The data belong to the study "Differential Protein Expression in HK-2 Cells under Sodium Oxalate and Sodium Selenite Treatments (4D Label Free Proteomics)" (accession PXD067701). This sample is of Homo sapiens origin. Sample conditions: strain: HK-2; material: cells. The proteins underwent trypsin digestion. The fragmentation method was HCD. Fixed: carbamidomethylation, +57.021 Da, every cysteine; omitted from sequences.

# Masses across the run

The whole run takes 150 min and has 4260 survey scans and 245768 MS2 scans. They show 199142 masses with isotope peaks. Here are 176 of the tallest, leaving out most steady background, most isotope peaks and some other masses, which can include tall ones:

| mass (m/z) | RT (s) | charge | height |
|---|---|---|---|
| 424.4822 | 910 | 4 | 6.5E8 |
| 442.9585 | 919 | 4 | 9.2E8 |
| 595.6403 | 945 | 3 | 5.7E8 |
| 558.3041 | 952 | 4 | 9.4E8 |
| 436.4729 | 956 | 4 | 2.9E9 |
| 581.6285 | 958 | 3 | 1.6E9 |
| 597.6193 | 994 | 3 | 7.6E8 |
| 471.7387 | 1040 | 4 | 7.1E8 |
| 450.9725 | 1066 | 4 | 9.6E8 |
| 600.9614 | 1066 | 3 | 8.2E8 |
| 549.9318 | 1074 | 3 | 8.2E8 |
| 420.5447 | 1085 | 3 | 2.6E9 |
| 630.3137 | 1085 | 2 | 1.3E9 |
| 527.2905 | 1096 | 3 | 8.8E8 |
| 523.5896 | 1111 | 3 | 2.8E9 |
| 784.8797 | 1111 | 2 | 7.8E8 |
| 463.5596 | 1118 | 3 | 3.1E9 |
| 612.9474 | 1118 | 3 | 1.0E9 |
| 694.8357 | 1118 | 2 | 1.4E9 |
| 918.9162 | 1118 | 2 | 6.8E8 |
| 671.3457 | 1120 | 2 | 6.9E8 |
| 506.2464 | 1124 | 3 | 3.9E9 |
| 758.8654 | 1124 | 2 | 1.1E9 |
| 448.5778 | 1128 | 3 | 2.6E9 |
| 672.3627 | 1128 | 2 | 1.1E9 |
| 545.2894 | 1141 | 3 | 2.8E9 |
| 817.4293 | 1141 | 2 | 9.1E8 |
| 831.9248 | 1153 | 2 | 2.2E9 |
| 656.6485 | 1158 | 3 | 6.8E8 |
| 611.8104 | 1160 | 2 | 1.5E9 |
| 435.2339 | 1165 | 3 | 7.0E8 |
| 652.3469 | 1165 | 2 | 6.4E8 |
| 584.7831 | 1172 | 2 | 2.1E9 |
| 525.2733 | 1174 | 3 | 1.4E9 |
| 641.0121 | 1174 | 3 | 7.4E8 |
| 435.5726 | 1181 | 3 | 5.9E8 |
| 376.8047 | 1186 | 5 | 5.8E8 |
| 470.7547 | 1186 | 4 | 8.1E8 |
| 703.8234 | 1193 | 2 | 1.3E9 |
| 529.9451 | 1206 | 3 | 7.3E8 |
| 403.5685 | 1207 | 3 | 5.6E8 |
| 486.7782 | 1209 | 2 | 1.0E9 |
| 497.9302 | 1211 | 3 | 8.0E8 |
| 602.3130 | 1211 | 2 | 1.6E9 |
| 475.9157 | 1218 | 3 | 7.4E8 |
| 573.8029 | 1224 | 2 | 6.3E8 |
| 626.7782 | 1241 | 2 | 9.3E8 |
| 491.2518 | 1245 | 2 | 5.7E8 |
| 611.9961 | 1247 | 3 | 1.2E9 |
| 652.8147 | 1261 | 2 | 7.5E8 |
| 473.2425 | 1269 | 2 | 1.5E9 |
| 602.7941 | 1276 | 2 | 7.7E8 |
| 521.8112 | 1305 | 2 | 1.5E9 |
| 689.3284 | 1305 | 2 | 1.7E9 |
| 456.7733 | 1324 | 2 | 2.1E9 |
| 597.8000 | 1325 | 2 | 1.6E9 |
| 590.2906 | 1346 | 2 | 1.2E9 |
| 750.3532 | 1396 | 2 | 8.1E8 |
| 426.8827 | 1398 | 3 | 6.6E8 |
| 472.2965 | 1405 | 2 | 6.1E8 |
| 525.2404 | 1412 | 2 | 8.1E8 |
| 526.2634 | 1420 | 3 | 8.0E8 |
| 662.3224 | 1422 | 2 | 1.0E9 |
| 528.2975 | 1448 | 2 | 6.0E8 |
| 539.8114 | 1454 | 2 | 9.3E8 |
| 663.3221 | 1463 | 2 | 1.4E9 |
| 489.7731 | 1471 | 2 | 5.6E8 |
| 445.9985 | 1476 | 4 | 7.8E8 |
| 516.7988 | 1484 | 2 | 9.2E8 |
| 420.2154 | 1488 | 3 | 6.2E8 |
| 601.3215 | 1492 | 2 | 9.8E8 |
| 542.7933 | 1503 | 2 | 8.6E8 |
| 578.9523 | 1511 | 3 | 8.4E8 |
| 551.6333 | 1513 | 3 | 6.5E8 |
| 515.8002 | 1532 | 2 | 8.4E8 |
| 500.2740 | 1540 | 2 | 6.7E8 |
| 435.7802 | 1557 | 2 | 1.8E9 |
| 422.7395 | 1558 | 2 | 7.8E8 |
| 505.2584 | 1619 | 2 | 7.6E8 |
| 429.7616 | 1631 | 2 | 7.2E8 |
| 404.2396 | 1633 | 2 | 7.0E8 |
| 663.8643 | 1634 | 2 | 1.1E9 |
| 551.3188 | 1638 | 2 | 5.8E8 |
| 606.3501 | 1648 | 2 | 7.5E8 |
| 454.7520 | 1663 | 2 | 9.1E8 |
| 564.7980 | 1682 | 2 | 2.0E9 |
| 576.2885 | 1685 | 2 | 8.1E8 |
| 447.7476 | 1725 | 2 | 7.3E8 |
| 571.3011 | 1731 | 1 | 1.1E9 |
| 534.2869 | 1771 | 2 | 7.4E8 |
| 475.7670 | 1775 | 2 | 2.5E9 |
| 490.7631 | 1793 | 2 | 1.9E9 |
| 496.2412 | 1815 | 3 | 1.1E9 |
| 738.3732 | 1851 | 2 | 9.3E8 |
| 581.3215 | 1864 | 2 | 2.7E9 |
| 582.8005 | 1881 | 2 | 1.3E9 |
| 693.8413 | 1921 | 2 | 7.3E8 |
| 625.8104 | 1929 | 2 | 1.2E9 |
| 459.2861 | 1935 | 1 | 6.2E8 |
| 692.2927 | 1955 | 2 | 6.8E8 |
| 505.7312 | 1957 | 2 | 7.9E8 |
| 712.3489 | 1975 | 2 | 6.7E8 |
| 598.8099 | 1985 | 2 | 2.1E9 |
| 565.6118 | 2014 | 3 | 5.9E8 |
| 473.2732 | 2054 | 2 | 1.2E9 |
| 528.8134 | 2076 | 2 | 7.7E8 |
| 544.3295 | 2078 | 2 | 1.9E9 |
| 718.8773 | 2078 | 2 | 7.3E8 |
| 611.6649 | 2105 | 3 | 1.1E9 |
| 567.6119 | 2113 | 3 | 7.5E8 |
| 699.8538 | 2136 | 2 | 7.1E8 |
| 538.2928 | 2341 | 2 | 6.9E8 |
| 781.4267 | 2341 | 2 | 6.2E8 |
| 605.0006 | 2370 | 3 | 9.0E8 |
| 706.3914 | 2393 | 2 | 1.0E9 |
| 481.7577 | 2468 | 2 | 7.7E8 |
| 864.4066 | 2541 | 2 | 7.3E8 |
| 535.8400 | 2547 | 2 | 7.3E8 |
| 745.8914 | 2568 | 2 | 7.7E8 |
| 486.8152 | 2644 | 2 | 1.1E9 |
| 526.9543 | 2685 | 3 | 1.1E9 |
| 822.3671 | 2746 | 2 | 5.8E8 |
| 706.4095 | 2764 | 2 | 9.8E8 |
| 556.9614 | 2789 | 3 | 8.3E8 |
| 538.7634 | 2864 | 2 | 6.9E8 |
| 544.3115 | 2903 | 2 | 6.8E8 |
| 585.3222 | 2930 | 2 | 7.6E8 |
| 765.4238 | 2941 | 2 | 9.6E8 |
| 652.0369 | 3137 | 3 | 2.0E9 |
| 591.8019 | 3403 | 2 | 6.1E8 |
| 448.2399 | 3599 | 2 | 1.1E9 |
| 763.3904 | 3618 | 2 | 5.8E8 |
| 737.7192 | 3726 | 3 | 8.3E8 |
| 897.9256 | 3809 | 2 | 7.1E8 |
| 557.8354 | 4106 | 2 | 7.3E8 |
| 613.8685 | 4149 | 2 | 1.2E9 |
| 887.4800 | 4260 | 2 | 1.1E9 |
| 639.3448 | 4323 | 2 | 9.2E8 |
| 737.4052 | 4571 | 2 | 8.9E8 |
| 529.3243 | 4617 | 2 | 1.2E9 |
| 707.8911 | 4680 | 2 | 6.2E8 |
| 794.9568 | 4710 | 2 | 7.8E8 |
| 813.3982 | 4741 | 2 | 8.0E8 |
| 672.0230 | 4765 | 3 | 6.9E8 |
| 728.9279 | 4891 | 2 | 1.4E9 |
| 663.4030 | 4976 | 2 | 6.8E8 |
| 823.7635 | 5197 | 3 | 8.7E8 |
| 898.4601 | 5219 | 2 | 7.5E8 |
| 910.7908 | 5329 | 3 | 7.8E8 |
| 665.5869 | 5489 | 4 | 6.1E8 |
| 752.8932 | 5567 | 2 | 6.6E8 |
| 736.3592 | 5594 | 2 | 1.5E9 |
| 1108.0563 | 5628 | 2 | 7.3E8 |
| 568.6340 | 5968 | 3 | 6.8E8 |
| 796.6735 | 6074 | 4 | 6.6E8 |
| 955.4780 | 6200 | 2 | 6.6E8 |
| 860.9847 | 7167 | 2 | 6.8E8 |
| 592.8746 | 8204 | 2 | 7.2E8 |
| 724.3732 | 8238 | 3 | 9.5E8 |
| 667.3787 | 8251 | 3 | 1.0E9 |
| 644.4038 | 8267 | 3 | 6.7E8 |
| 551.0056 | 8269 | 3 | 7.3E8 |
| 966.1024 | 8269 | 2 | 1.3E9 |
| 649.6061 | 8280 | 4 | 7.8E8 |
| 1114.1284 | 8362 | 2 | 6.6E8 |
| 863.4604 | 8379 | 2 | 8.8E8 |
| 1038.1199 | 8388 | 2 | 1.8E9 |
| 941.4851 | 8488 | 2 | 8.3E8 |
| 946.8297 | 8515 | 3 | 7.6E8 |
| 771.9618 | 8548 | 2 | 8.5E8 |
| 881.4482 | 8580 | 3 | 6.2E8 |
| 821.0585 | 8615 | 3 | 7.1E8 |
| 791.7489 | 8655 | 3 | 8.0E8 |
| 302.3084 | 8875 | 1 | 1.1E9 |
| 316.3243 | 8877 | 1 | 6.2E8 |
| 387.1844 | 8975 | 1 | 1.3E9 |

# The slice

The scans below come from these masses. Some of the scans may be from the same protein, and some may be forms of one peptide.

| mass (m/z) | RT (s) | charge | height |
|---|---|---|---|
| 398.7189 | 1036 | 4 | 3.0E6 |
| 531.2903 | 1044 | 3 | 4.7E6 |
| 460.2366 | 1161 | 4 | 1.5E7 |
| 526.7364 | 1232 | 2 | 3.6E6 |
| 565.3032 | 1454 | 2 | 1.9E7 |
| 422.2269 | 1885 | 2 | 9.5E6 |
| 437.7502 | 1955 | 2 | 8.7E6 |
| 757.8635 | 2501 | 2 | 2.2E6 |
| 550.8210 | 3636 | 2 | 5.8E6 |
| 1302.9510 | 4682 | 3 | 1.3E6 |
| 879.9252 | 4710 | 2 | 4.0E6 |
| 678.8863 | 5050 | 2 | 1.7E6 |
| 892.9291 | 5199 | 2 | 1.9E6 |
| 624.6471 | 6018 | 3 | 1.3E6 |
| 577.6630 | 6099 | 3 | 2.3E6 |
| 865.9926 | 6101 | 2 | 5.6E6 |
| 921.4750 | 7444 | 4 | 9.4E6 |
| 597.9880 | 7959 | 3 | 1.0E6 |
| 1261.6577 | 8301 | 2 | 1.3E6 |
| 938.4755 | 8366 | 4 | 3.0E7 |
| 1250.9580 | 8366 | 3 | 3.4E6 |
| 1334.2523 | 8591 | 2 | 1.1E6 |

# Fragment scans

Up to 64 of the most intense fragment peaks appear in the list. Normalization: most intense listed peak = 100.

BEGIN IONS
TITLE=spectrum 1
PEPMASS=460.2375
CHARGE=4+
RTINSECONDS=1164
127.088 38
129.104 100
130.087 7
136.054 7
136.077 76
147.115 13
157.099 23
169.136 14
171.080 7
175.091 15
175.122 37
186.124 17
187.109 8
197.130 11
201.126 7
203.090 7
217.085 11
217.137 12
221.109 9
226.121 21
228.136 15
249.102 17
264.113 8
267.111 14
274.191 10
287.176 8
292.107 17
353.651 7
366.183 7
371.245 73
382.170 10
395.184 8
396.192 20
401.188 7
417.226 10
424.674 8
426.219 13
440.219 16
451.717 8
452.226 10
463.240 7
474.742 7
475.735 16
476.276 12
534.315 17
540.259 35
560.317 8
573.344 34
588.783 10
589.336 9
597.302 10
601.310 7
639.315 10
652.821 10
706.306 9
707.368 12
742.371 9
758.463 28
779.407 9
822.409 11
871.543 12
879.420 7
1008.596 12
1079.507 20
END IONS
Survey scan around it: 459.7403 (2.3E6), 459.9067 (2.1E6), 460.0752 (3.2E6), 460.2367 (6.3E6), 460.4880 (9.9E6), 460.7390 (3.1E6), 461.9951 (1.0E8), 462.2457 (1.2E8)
Top candidate: MDERPIHAEPQYPVR 99%
From: Cadherin-2 (CDH2, P19022)
Interpreted peaks: 175.122 y1; 274.191 y2; 371.245 y3; 186.124 y3²⁺; 534.315 y4; 742.371 b6; 879.420 b7; 440.219 b7²⁺; 475.735 b8²⁺; 1079.507 b9; 540.259 b9²⁺; 588.783 b10²⁺; 652.821 b11²⁺; 136.077 imm. Y
Probable co-eluting peptide: GVAM[+15.9949]NPVEHPFGGGNHQHIGKPSTIR [z=6] - 157.099 b2; 228.136 b3; 573.344 y5; 758.463 y7; 871.543 y8

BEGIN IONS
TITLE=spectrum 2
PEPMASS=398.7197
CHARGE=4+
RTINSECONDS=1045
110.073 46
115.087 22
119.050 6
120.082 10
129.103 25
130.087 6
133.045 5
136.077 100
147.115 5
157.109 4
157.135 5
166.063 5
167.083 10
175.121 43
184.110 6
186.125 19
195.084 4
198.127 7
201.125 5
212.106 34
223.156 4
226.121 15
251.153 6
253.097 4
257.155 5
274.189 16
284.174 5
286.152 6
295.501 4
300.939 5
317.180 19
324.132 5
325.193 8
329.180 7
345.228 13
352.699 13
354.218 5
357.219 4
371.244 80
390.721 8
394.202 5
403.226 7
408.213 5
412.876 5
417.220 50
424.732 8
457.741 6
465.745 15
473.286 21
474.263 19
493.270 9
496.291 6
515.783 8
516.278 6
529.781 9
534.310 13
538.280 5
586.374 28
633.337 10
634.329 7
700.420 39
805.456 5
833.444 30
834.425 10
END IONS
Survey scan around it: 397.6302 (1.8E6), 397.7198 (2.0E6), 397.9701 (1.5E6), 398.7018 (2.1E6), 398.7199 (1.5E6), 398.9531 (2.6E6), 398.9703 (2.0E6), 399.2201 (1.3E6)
Against scan 1, the neutral mass is about 246.07 Da lighter. Recurring here: scan 1's y1, y2, y3, y3²⁺ and y4. Shifted by that mass, divided by the ion's charge: that scan's b6 to 496.291 (b4 here), b7²⁺ to 317.180 (b5²⁺ here), b8²⁺ to 352.699 (b6²⁺ here), b9 to 833.444 (b7 here), b9²⁺ to 417.220 (b7²⁺ here).
Top candidate: ERPIHAEPQYPVR 99%
From: Cadherin-2 (CDH2, P19022)
Interpreted peaks: 175.121 y1; 274.189 y2; 371.244 y3; 186.125 y3²⁺; 534.310 y4; 286.152 b2; 496.291 b4; 317.180 b5²⁺; 352.699 b6²⁺; 833.444 b7; 417.220 b7²⁺; 465.745 b8²⁺; 529.781 b9²⁺; 157.109 y1-H2O; 354.218 y3-NH3; 408.213 b7-H2O²⁺; 198.127 internal-PQ-CO; 223.156 internal-IH-CO; 226.121 internal-PQ; 251.153 internal-IH; 110.073 imm. H; 136.077 imm. Y

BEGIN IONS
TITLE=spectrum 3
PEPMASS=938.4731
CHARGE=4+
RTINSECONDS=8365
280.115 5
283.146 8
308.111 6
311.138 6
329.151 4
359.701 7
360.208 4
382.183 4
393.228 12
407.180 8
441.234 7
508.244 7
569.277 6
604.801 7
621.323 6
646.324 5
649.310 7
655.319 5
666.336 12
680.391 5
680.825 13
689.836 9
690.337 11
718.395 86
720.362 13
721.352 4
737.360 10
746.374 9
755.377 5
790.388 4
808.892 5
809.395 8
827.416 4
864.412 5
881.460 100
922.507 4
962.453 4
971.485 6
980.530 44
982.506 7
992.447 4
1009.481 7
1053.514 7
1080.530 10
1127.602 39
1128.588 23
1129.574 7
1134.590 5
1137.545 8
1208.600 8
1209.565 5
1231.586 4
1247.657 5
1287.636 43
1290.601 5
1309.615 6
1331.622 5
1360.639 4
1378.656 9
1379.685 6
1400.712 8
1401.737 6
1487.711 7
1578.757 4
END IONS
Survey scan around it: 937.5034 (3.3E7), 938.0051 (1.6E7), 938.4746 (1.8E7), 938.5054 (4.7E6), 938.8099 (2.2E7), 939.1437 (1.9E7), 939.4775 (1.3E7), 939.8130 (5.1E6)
Top candidate: LQFWAVTAENEPSAGLLSGYPFQCLGFTPEHQR 90%
From: Lysosomal acid glucosylceramidase (GBA1, P04062)
Interpreted peaks: 569.277 y4; 666.336 y5; 971.485 y8; 808.892 y13²⁺; 962.453 y16²⁺; 1231.586 y22²⁺; 864.412 y23³⁺; 646.324 b5; 649.310 y5-NH3; 809.395 y13²⁺ 13C

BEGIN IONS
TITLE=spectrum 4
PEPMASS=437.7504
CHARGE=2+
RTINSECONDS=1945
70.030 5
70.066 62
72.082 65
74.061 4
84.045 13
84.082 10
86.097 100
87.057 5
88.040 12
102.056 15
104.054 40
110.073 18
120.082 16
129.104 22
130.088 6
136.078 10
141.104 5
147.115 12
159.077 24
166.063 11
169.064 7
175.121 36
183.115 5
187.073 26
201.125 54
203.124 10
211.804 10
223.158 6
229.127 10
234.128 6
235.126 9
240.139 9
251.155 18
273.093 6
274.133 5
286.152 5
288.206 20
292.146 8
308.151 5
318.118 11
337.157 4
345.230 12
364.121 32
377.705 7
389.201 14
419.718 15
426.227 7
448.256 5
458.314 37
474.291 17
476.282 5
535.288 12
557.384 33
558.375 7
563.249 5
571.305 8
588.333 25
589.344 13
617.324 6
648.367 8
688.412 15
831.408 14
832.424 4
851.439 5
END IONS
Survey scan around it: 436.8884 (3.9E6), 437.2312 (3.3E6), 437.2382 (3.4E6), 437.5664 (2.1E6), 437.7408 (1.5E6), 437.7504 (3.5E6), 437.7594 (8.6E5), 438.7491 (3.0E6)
Top candidate: DAMVLVAR 95%
From: Nuclear receptor coactivator 5 (NCOA5, Q9HCD5)
Interpreted peaks: 175.121 y1; 345.230 y3; 458.314 y4; 557.384 y5; 187.073 b2; 318.118 b3; 169.064 b2-H2O; 88.040 a1; 159.077 a2; 72.082 imm. V; 86.097 imm. L/I; 104.054 imm. M

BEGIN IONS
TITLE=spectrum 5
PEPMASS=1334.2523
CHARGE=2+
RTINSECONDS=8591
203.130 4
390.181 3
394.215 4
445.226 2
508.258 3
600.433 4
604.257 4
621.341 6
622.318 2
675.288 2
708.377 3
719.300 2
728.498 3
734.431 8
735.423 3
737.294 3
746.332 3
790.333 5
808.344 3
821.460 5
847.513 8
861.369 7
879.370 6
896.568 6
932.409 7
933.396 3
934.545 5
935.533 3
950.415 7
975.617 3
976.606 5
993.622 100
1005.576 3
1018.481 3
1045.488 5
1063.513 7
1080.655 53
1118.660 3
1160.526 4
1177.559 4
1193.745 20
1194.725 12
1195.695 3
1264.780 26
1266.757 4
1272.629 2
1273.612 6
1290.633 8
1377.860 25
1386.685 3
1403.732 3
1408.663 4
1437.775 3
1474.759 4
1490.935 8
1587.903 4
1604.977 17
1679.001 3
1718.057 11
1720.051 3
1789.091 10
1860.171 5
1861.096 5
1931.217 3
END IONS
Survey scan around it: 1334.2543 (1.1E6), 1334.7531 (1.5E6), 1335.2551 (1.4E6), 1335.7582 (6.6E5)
Top candidate: GFGGAMTDAAALNILALSPPAQNLLLK 99%
From: Lysosomal acid glucosylceramidase (GBA1, P04062)
Interpreted peaks: 896.568 y8; 993.622 y9; 1080.655 y10; 1193.745 y11; 1264.780 y12; 1377.860 y13; 1490.935 y14; 1604.977 y15; 1718.057 y16; 1789.091 y17; 1860.171 y18; 1931.217 y19; 390.181 b5; 737.294 b8; 808.344 b9; 879.370 b10; 950.415 b11; 1063.513 b12; 1177.559 b13; 1290.633 b14; 1403.732 b15; 1474.759 b16; 976.606 y9-NH3; 604.257 b7-H2O; 719.300 b8-H2O; 790.333 b9-H2O; 861.369 b10-H2O; 932.409 b11-H2O; 1045.488 b12-H2O; 1160.526 b13-NH3; 1272.629 b14-H2O; 1273.612 b14-NH3; 1386.685 b15-NH3; 394.215 internal-PPAQ; 508.258 internal-PPAQN; 621.341 internal-PPAQNL

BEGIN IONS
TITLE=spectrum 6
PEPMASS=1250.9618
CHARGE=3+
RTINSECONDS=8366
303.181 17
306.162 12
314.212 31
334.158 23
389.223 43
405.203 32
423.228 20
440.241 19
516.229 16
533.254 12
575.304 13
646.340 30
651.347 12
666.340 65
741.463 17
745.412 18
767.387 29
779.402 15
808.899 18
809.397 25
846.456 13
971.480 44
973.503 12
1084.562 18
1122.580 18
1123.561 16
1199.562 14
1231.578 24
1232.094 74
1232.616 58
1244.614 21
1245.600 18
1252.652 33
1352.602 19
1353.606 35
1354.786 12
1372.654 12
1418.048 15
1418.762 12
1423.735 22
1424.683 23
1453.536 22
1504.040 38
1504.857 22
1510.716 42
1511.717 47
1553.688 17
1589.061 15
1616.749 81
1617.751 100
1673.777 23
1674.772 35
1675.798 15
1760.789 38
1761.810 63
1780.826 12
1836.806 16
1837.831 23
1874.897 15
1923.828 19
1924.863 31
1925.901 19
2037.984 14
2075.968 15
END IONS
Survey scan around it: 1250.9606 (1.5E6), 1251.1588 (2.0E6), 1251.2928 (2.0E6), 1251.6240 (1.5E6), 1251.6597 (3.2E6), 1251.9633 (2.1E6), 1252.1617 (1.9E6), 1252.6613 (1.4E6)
Same neutral mass as scan 3, in a different charge state and at about the same time. The peaks in common include scan 3's b5, y5, y8 and y13²⁺.
Top candidate: LQFWAVTAENEPSAGLLSGYPFQCLGFTPEHQR 90%
From: Lysosomal acid glucosylceramidase (GBA1, P04062)
Interpreted peaks: 303.181 y2; 440.241 y3; 666.340 y5; 767.387 y6; 971.480 y8; 1084.562 y9; 1372.654 y11; 808.899 y13²⁺; 389.223 b3; 575.304 b4; 646.340 b5; 745.412 b6; 846.456 b7; 314.212 internal-LLS; 533.254 internal-QFWA; 809.397 y13²⁺ 13C

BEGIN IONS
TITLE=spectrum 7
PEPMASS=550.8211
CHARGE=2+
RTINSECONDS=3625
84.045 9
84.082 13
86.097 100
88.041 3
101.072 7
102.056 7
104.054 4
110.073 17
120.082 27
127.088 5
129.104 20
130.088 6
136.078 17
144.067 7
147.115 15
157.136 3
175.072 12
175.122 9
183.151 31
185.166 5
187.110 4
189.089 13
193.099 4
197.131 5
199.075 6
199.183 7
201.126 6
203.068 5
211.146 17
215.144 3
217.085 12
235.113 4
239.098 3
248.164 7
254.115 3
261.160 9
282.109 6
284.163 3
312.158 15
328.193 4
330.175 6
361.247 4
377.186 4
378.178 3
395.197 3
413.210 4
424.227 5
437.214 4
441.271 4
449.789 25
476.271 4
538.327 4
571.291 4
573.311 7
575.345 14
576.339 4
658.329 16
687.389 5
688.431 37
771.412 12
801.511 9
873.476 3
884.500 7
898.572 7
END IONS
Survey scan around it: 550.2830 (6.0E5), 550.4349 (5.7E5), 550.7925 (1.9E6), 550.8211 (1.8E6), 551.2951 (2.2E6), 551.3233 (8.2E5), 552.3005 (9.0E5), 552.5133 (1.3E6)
Top candidate: DSPIIVDITK 99%
From: Lysosomal acid glucosylceramidase (GBA1, P04062)
Interpreted peaks: 147.115 y1; 248.164 y2; 361.247 y3; 476.271 y4; 575.345 y5; 688.431 y6; 801.511 y7; 898.572 y8; 449.789 y8²⁺; 203.068 b2; 413.210 b4; 129.104 y1-H2O; 130.088 y1-NH3; 441.271 y8-NH3²⁺; 282.109 b3-H2O; 395.197 b4-H2O; 88.041 a1; 175.072 a2; 183.151 internal-PI-CO; 211.146 internal-PI; 328.193 internal-IVD; 538.327 internal-PIIVD; 84.082 imm. K-NH3; 86.097 imm. L/I

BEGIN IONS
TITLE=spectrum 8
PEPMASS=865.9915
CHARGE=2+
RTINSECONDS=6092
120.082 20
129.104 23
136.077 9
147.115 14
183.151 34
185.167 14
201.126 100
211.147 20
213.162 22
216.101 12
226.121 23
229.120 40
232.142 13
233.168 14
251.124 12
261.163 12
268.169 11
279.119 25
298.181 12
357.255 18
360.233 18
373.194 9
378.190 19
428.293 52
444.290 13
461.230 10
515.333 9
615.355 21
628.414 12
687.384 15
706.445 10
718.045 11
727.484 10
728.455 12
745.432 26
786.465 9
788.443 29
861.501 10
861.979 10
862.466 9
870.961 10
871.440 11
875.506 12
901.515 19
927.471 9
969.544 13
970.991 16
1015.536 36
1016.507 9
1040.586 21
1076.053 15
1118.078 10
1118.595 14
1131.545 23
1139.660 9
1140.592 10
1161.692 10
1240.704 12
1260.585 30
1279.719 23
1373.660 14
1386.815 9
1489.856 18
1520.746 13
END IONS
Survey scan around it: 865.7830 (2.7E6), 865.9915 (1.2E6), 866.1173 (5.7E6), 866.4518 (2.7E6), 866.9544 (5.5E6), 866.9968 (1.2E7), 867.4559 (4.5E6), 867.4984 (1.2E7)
Top candidate: MFVLTVAAENQVPLAK 99%
From: Cadherin-2 (CDH2, P19022)
Interpreted peaks: 147.115 y1; 428.293 y4; 969.544 y9; 1040.586 y10; 1139.660 y11; 1240.704 y12; 279.119 b2; 378.190 b3; 129.104 y1-H2O; 201.126 y2-NH3; 251.124 a2; 120.082 imm. F
Probable co-eluting peptide: VIFLEDDDVAAVVDGR [z=2] - 213.162 b2; 232.142 y2; 360.233 b3; 687.384 y7; 1016.507 y10; 1131.545 y11; 1260.585 y12; 1520.746 y14

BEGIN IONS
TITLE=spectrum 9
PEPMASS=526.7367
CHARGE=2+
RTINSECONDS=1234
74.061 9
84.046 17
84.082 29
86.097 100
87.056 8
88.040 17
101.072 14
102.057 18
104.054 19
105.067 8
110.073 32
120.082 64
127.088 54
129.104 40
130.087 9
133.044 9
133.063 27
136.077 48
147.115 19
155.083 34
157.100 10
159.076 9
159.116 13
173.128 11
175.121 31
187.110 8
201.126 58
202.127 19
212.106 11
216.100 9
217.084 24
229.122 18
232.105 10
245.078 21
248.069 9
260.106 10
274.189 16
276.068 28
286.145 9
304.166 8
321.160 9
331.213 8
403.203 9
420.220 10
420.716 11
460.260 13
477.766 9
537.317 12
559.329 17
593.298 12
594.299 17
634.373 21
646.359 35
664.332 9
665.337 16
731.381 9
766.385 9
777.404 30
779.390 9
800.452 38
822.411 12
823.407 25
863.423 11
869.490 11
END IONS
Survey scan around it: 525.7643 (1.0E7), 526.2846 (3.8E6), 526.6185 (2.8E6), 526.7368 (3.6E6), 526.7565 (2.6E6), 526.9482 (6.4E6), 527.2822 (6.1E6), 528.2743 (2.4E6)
Top candidate: DCMSVEVGR 99%
From: Dynactin subunit 1 (DCTN1, Q14203)
Interpreted peaks: 175.121 y1; 331.213 y3; 460.260 y4; 559.329 y5; 646.359 y6; 777.404 y7; 276.068 b2; 88.040 a1; 248.069 a2; 84.046 imm. E-H2O; 102.057 imm. E; 104.054 imm. M; 133.044 imm. C(cam)

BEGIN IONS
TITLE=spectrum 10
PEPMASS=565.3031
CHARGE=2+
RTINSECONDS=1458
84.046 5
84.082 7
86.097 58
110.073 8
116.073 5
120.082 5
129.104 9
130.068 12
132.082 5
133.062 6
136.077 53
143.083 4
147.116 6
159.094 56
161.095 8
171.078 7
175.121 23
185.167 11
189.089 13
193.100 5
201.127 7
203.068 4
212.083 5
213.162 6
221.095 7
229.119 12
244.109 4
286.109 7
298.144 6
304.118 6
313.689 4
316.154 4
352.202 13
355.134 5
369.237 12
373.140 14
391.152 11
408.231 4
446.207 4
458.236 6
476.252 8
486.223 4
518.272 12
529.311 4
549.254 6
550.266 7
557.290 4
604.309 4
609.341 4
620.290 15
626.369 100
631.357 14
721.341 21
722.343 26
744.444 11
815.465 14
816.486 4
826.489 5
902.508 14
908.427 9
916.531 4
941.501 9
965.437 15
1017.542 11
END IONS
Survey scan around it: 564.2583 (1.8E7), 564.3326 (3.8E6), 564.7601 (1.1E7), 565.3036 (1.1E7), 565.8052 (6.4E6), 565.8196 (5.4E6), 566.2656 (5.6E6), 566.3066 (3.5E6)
Top candidate: STDSLPGPISR 99%
From: Nuclear receptor coactivator 5 (NCOA5, Q9HCD5)
Interpreted peaks: 175.121 y1; 529.311 y5; 626.369 y6; 313.689 y6²⁺; 826.489 y8; 189.089 b2; 304.118 b3; 391.152 b4; 609.341 y6-NH3; 171.078 b2-H2O; 286.109 b3-H2O; 373.140 b4-H2O; 486.223 b5-H2O; 161.095 a2; 298.144 internal-DSL-H2O; 316.154 internal-DSL; 86.097 imm. L/I

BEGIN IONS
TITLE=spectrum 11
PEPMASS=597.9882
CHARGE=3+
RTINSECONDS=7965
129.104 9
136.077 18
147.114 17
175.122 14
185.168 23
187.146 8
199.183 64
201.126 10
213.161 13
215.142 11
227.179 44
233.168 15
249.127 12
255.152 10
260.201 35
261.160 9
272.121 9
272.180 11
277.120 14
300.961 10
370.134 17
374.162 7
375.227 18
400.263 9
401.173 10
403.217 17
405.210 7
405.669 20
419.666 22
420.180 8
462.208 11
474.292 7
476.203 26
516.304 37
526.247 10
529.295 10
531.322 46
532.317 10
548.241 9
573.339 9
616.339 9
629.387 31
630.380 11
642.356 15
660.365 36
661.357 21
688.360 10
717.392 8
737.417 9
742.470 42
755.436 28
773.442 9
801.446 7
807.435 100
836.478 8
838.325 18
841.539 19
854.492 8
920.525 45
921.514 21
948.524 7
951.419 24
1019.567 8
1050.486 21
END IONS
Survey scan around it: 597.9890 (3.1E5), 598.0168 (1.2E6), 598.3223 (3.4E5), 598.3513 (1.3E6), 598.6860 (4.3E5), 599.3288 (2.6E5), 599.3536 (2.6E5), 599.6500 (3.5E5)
Top candidate: PGGDHDCVLVLLLMPR 99%
From: Dynactin subunit 1 (DCTN1, Q14203)
Interpreted peaks: 175.122 y1; 272.180 y2; 403.217 y3; 516.304 y4; 629.387 y5; 742.470 y6; 841.539 y7; 370.134 b7²⁺; 838.325 b8; 419.666 b8²⁺; 951.419 b9; 476.203 b9²⁺; 1050.486 b10; 255.152 y2-NH3

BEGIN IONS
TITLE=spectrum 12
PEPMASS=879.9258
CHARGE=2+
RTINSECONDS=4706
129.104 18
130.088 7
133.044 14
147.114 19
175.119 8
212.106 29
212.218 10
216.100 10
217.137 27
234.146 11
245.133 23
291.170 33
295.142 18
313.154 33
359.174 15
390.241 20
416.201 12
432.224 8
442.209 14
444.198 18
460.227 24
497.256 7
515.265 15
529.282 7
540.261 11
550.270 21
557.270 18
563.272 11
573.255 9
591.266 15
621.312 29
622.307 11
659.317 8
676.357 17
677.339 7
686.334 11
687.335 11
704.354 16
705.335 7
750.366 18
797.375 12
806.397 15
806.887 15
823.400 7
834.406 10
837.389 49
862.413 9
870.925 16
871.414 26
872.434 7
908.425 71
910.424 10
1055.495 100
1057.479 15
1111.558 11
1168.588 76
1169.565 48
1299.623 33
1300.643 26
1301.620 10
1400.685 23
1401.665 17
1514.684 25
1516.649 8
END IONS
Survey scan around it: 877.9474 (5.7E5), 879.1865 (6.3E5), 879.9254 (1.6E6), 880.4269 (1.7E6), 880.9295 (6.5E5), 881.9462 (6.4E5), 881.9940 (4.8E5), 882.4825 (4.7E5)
Top candidate: FPNTMLFASEACVGSK 99%
From: Lysosomal acid glucosylceramidase (GBA1, P04062)
Interpreted peaks: 147.114 y1; 234.146 y2; 291.170 y3; 390.241 y4; 550.270 y5; 621.312 y6; 750.366 y7; 837.389 y8; 908.425 y9; 1055.495 y10; 1168.588 y11; 1299.623 y12; 1400.685 y13; 806.397 y15²⁺; 245.133 b2; 359.174 b3; 460.227 b4; 591.266 b5; 704.354 b6; 129.104 y1-H2O; 130.088 y1-NH3; 797.375 y15-H2O²⁺; 442.209 b4-H2O; 573.255 b5-H2O; 686.334 b6-H2O; 687.335 b6-NH3; 834.406 b7-NH3; 217.137 a2; 563.272 a5; 676.357 a6; 870.925 parent-H2O²⁺; 871.414 parent-NH3²⁺; 212.106 internal-PN; 216.100 internal-NT; 295.142 internal-PNT-H2O; 313.154 internal-PNT; 444.198 internal-PNTM; 133.044 imm. C(cam)

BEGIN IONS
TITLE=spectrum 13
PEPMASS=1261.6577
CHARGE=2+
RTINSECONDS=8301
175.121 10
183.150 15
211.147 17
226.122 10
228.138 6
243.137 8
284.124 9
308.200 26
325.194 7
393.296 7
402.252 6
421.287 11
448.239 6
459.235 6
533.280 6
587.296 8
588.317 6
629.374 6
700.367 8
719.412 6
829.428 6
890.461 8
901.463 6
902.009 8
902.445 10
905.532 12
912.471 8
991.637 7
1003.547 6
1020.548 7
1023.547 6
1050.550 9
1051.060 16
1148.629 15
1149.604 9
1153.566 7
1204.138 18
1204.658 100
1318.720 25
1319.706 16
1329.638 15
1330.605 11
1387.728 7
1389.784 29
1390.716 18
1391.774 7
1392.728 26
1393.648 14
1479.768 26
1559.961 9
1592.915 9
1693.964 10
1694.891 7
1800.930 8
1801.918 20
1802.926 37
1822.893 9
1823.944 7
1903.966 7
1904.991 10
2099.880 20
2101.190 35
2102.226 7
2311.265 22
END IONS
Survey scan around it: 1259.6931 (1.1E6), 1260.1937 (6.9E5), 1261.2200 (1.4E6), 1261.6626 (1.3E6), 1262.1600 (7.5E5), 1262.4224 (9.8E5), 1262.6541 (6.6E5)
Top candidate: DPAVGFLETISPGYSIHTYLWR 60%; or none of these 40%
From: Lysosomal acid glucosylceramidase (GBA1, P04062), if the peptide is right
Interpreted peaks: 175.121 y1; 1392.728 y11; 1479.768 y12; 1822.893 y15; 1204.138 y21²⁺; 284.124 b3; 587.296 b6; 700.367 b7; 829.428 b8

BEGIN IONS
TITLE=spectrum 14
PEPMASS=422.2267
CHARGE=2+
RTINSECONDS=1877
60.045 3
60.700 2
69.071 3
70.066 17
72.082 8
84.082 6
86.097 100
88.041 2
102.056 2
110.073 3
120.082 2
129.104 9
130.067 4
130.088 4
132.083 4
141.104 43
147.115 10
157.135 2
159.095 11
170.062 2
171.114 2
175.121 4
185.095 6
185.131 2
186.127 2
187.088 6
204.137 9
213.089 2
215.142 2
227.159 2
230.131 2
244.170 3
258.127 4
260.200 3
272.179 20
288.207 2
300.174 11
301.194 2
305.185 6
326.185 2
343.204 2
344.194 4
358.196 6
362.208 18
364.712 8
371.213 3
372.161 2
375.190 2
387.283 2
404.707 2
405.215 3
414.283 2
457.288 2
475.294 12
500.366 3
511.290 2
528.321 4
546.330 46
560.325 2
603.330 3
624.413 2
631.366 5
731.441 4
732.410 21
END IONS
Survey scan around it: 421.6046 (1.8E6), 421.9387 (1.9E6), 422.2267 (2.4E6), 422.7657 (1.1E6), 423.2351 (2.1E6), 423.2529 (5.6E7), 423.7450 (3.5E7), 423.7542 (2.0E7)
Top candidate: DPANWLK 55%; or DPFHSLK 20%; or none of these 25%
The fragments do not clearly separate these candidates.
From: Cadherin-2 (CDH2, P19022), if the peptide is right
Interpreted peaks for the leading candidate: 147.115 y1; 260.200 y2; 560.325 y4; 631.366 y5; 364.712 y6²⁺; 213.089 b2; 129.104 y1-H2O; 130.088 y1-NH3; 88.041 a1; 185.095 a2; 70.066 imm. P; 84.082 imm. K-NH3; 86.097 imm. L/I; 159.095 imm. W

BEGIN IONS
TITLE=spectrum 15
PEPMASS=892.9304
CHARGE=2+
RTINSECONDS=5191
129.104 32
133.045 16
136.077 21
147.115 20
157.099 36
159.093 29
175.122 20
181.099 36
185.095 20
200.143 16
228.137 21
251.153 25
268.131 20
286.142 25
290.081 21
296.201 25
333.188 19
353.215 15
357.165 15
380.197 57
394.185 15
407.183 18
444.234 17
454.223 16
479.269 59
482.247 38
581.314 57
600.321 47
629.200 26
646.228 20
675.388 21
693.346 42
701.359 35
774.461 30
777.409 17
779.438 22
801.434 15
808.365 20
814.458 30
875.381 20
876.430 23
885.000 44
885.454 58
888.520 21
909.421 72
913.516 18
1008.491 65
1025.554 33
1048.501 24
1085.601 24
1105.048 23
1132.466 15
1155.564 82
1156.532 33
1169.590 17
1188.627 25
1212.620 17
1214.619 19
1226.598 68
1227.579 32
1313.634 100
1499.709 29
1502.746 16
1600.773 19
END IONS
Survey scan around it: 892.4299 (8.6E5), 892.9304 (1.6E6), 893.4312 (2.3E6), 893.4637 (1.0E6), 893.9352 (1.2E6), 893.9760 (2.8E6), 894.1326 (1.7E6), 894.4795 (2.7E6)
Top candidate: SPTWSAFVTDSSWSAR 99%
From: Galectin-3-binding protein (LGALS3BP, Q08380)
Interpreted peaks: 175.122 y1; 333.188 y3; 693.346 y6; 808.365 y7; 909.421 y8; 1008.491 y9; 1155.564 y10; 1226.598 y11; 1313.634 y12; 1499.709 y13; 1600.773 y14; 185.095 b2; 286.142 b3; 876.430 b8; 268.131 b3-H2O; 454.223 b4-H2O; 157.099 a2; 159.093 imm. W

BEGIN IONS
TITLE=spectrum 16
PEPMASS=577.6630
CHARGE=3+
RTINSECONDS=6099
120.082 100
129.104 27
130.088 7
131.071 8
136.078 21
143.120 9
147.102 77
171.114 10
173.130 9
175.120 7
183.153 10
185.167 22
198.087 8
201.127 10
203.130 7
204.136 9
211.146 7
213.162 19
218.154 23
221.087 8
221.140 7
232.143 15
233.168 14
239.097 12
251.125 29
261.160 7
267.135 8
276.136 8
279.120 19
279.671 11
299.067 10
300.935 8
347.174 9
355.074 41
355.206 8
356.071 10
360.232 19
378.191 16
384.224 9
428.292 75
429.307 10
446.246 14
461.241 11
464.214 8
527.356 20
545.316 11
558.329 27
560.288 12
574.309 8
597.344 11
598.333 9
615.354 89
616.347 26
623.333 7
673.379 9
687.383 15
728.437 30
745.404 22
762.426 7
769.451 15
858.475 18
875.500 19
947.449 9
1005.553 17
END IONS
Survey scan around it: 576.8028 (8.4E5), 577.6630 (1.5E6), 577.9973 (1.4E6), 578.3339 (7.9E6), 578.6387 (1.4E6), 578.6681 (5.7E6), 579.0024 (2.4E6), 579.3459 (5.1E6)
The same neutral mass as scan 8, in a different charge state and at about the same time. The peaks in common include that scan's b2, b3 and y4.
Top candidate: MFVLTVAAENQVPLAK 90%
From: Cadherin-2 (CDH2, P19022)
Interpreted peaks: 218.154 y2; 428.292 y4; 527.356 y5; 769.451 y7; 279.120 b2; 378.191 b3; 762.426 b7; 129.104 y1-H2O; 130.088 y1-NH3; 201.127 y2-NH3; 574.309 b5-H2O; 673.379 b6-H2O; 251.125 a2; 360.232 internal-FVL; 120.082 imm. F

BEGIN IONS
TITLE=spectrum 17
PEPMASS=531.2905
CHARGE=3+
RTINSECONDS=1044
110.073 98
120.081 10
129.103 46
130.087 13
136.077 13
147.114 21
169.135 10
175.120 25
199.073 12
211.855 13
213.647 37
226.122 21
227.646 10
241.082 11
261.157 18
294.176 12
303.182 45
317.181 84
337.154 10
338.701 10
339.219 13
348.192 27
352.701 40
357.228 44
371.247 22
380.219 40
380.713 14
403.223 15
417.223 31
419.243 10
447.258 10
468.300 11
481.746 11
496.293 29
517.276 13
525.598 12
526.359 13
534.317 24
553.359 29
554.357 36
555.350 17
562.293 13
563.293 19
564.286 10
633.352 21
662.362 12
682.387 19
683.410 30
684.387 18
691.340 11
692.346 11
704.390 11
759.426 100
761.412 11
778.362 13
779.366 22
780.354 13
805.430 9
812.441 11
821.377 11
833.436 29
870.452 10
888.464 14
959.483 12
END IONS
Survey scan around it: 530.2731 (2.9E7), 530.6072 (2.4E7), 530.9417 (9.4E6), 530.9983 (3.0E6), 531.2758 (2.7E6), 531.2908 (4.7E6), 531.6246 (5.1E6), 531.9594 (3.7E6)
The same neutral mass as scan 2, at another charge and at about the same time. Shared peaks include that scan's b4, b5²⁺, b6²⁺, b7, b7²⁺, y1, y3 and y4.
Top candidate: ERPIHAEPQYPVR 98%
From: Cadherin-2 (CDH2, P19022)
Interpreted peaks: 175.120 y1; 371.247 y3; 534.317 y4; 662.362 y5; 759.426 y6; 380.219 y6²⁺; 888.464 y7; 496.293 b4; 633.352 b5; 317.181 b5²⁺; 704.390 b6; 352.701 b6²⁺; 833.436 b7; 417.223 b7²⁺; 517.276 y4-NH3; 870.452 y7-H2O; 468.300 a4; 226.122 internal-PQ; 419.243 internal-PIHA; 110.073 imm. H; 136.077 imm. Y

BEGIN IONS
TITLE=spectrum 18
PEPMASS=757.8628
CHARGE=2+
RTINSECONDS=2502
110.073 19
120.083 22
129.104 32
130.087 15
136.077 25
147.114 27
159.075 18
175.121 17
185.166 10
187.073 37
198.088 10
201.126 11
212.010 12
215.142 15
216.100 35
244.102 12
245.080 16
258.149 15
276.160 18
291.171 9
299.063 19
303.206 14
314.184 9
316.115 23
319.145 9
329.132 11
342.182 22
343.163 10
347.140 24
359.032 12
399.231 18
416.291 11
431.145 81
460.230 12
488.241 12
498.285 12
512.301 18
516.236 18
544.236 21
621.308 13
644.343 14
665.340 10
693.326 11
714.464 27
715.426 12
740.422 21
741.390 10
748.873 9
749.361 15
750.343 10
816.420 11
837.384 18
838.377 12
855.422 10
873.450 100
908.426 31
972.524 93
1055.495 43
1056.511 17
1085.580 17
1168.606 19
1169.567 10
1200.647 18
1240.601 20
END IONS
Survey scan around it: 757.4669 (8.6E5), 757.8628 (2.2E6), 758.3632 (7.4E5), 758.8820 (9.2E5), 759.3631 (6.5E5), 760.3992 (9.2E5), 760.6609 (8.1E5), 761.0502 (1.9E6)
Against scan 12, the neutral mass is about 244.13 Da lighter. Recurring here: scan 12's y1, y3, y6, y8, y9 and y10. Shifted by that mass: scan 12's b4 to 216.100 (b2 here), b5 to 347.140 (b3 here), b6 to 460.230 (b4 here).
Top candidate: NTMLFASEACVGSK 99%
From: Lysosomal acid glucosylceramidase (GBA1, P04062)
Interpreted peaks: 147.114 y1; 291.171 y3; 621.308 y6; 750.343 y7; 837.384 y8; 908.426 y9; 1055.495 y10; 216.100 b2; 347.140 b3; 460.230 b4; 129.104 y1-H2O; 130.087 y1-NH3; 198.088 b2-H2O; 329.132 b3-H2O; 319.145 a3; 120.083 imm. F

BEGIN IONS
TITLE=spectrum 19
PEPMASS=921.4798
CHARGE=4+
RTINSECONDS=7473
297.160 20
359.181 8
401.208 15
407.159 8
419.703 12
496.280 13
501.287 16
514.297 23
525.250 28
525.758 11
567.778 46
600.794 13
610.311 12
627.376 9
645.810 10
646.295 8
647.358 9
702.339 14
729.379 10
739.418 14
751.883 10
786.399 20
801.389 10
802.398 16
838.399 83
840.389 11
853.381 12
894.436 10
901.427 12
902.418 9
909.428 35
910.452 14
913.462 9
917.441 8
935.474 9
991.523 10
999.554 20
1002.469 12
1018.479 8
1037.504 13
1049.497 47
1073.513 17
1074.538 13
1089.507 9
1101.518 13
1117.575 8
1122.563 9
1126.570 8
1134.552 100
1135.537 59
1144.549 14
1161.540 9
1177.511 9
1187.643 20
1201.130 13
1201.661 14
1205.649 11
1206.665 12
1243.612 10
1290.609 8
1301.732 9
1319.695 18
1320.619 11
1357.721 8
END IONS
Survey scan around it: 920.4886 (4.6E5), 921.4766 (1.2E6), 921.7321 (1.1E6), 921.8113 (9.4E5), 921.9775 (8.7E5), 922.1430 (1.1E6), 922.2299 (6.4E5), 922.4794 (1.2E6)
Top candidate: ALDTLIQSGPALSHLVSQTTAQMGQPQAPMGSYQR 60%; or none of these 40%
From: Nuclear receptor coactivator 5 (NCOA5, Q9HCD5), if the peptide is right
Interpreted peaks: 838.399 y7; 419.703 y7²⁺; 909.428 y8; 1037.504 y9; 1134.552 y10; 567.778 y10²⁺; 401.208 b4; 514.297 b5; 627.376 b6; 917.441 y17-H2O²⁺; 496.280 b5-H2O; 297.160 internal-PQA

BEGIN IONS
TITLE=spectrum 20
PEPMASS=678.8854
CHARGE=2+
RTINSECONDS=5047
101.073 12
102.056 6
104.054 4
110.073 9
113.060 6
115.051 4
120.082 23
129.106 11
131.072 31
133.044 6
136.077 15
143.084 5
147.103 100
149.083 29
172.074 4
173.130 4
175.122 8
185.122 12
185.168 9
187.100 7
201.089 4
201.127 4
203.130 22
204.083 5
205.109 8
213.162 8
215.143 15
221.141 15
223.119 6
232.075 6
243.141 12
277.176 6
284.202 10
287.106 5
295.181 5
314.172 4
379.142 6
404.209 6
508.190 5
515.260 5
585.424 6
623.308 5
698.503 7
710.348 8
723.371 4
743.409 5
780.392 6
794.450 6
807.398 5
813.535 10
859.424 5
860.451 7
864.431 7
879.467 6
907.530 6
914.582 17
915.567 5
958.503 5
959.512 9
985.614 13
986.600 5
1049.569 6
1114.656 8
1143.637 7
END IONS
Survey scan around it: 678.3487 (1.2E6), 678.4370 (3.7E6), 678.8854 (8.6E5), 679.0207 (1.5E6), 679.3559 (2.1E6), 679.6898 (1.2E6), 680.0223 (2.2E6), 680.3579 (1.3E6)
Top candidate: GGQEATDIALLLR 90%
From: Dynactin subunit 1 (DCTN1, Q14203)
Interpreted peaks: 175.122 y1; 585.424 y5; 698.503 y6; 813.535 y7; 914.582 y8; 985.614 y9; 1114.656 y10; 115.051 b2; 101.073 imm. Q; 102.056 imm. E

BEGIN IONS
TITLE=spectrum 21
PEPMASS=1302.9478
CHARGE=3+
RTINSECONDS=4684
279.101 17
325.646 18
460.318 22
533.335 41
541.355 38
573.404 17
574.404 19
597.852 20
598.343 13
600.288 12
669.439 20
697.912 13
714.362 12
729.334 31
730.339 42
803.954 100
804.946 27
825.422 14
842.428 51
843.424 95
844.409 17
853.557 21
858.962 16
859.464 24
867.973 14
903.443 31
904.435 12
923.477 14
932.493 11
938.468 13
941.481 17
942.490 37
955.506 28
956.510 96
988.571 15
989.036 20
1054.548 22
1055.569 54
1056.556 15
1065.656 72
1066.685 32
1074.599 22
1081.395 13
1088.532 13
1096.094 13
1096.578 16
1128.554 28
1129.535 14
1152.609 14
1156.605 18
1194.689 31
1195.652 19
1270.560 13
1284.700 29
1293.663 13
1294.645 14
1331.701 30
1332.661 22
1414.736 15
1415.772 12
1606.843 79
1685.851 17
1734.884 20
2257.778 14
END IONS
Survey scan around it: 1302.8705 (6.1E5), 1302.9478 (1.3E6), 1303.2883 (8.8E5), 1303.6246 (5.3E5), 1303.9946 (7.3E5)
Top candidate: YDEEGGGEEDQDYDLSQLQ[+0.9840]QPDTVEPDAIKPVGIR 75%; or YDEEGGGEEDQDYDLSQLQQ[+0.9840]PDTVEPDAIKPVGIR 10%; or none of these 15%
The site of the modification is ambiguous.
From: Cadherin-2 (CDH2, P19022)
Interpreted peaks for the leading candidate: 541.355 y5; 669.439 y6; 853.557 y8; 1065.656 y10; 533.335 y10²⁺; 1194.689 y11; 597.852 y11²⁺; 697.912 y13²⁺; 803.954 y15²⁺; 867.973 y16²⁺; 932.493 y17²⁺; 989.036 y18²⁺; 1096.578 y20²⁺; 279.101 b2; 858.962 y16-H2O²⁺; 859.464 y16-NH3²⁺; 923.477 y17-H2O²⁺

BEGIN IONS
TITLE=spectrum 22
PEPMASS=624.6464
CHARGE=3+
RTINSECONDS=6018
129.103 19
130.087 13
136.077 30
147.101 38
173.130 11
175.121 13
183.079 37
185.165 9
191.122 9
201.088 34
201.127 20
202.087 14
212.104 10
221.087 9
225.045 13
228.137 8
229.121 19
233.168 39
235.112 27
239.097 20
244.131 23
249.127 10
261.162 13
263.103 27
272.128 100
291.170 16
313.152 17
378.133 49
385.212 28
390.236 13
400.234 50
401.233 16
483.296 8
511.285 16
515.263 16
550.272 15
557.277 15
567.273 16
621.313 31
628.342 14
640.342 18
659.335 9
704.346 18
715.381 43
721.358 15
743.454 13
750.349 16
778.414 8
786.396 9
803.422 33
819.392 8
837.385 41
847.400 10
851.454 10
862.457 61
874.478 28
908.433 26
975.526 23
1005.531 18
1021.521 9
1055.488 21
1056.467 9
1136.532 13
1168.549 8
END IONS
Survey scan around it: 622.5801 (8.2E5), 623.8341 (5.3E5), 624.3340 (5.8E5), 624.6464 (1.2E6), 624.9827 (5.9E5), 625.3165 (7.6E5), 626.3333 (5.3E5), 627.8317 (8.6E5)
Compared with scan 12, the neutral mass is about 113.08 Da heavier. The peaks in common include scan 12's y3, y4, y5, y6, y7, y8, y9 and y10. Shifted by that mass: that scan's b5 to 704.346 (b6 here).
Top candidate: LFPNTMLFASEACVGSK 99%
From: Lysosomal acid glucosylceramidase (GBA1, P04062)
Interpreted peaks: 291.170 y3; 390.236 y4; 550.272 y5; 621.313 y6; 750.349 y7; 837.385 y8; 908.433 y9; 1055.488 y10; 261.162 b2; 704.346 b6; 129.103 y1-H2O; 130.087 y1-NH3; 233.168 a2

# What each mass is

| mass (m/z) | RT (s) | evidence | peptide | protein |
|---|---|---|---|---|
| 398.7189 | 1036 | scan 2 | ERPIHAEPQYPVR | CDH2 |
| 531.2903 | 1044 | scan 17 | ERPIHAEPQYPVR | CDH2 |
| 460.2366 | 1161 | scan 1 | MDERPIHAEPQYPVR | CDH2 |
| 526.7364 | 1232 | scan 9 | DCMSVEVGR | DCTN1 |
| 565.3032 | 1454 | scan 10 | STDSLPGPISR | NCOA5 |
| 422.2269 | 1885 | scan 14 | DPANWLK (uncertain) | CDH2, if the peptide is right |
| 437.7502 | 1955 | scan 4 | DAMVLVAR | NCOA5 |
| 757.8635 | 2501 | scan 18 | NTMLFASEACVGSK | GBA1 |
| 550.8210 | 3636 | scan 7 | DSPIIVDITK | GBA1 |
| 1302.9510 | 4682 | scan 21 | YDEEGGGEEDQDYDLSQLQ[+0.9840]QPDTVEPDAIKPVGIR (site uncertain) | CDH2 |
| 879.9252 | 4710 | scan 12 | FPNTMLFASEACVGSK | GBA1 |
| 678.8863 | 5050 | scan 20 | GGQEATDIALLLR | DCTN1 |
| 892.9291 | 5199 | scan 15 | SPTWSAFVTDSSWSAR | LGALS3BP |
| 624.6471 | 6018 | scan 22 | LFPNTMLFASEACVGSK | GBA1 |
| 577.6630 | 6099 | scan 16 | MFVLTVAAENQVPLAK | CDH2 |
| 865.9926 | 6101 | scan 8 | MFVLTVAAENQVPLAK | CDH2 |
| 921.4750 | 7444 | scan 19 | ALDTLIQSGPALSHLVSQTTAQMGQPQAPMGSYQR (uncertain) | NCOA5, if the peptide is right |
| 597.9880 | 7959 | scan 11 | PGGDHDCVLVLLLMPR | DCTN1 |
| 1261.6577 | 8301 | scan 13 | DPAVGFLETISPGYSIHTYLWR (uncertain) | GBA1, if the peptide is right |
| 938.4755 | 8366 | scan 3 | LQFWAVTAENEPSAGLLSGYPFQCLGFTPEHQR | GBA1 |
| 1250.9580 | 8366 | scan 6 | LQFWAVTAENEPSAGLLSGYPFQCLGFTPEHQR | GBA1 |
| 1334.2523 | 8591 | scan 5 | GFGGAMTDAAALNILALSPPAQNLLLK | GBA1 |

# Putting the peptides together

- Scans 1, 2, 8, 16, 17 and 21: 4 peptides of Cadherin-2 (CDH2, P19022). These scans cover residues 457-472, 773-807 and 809-823 of its 906 residues. Scan 14 may belong here too.
- Scans 3, 5, 6, 7, 12, 18 and 22: 6 peptides of Lysosomal acid glucosylceramidase (GBA1, P04062). These scans cover residues 119-145, 264-296, 369-385 and 438-447 of its 536 residues. Scan 13 may belong here too.
- Scans 4 and 10: 2 peptides of Nuclear receptor coactivator 5 (NCOA5, Q9HCD5). These scans cover residues 285-292 and 378-388 of its 579 residues. Scan 19 may belong here too.
- Scans 9, 11 and 20: 3 peptides of Dynactin subunit 1 (DCTN1, Q14203). These scans cover residues 599-614, 758-766 and 773-785 of its 1278 residues.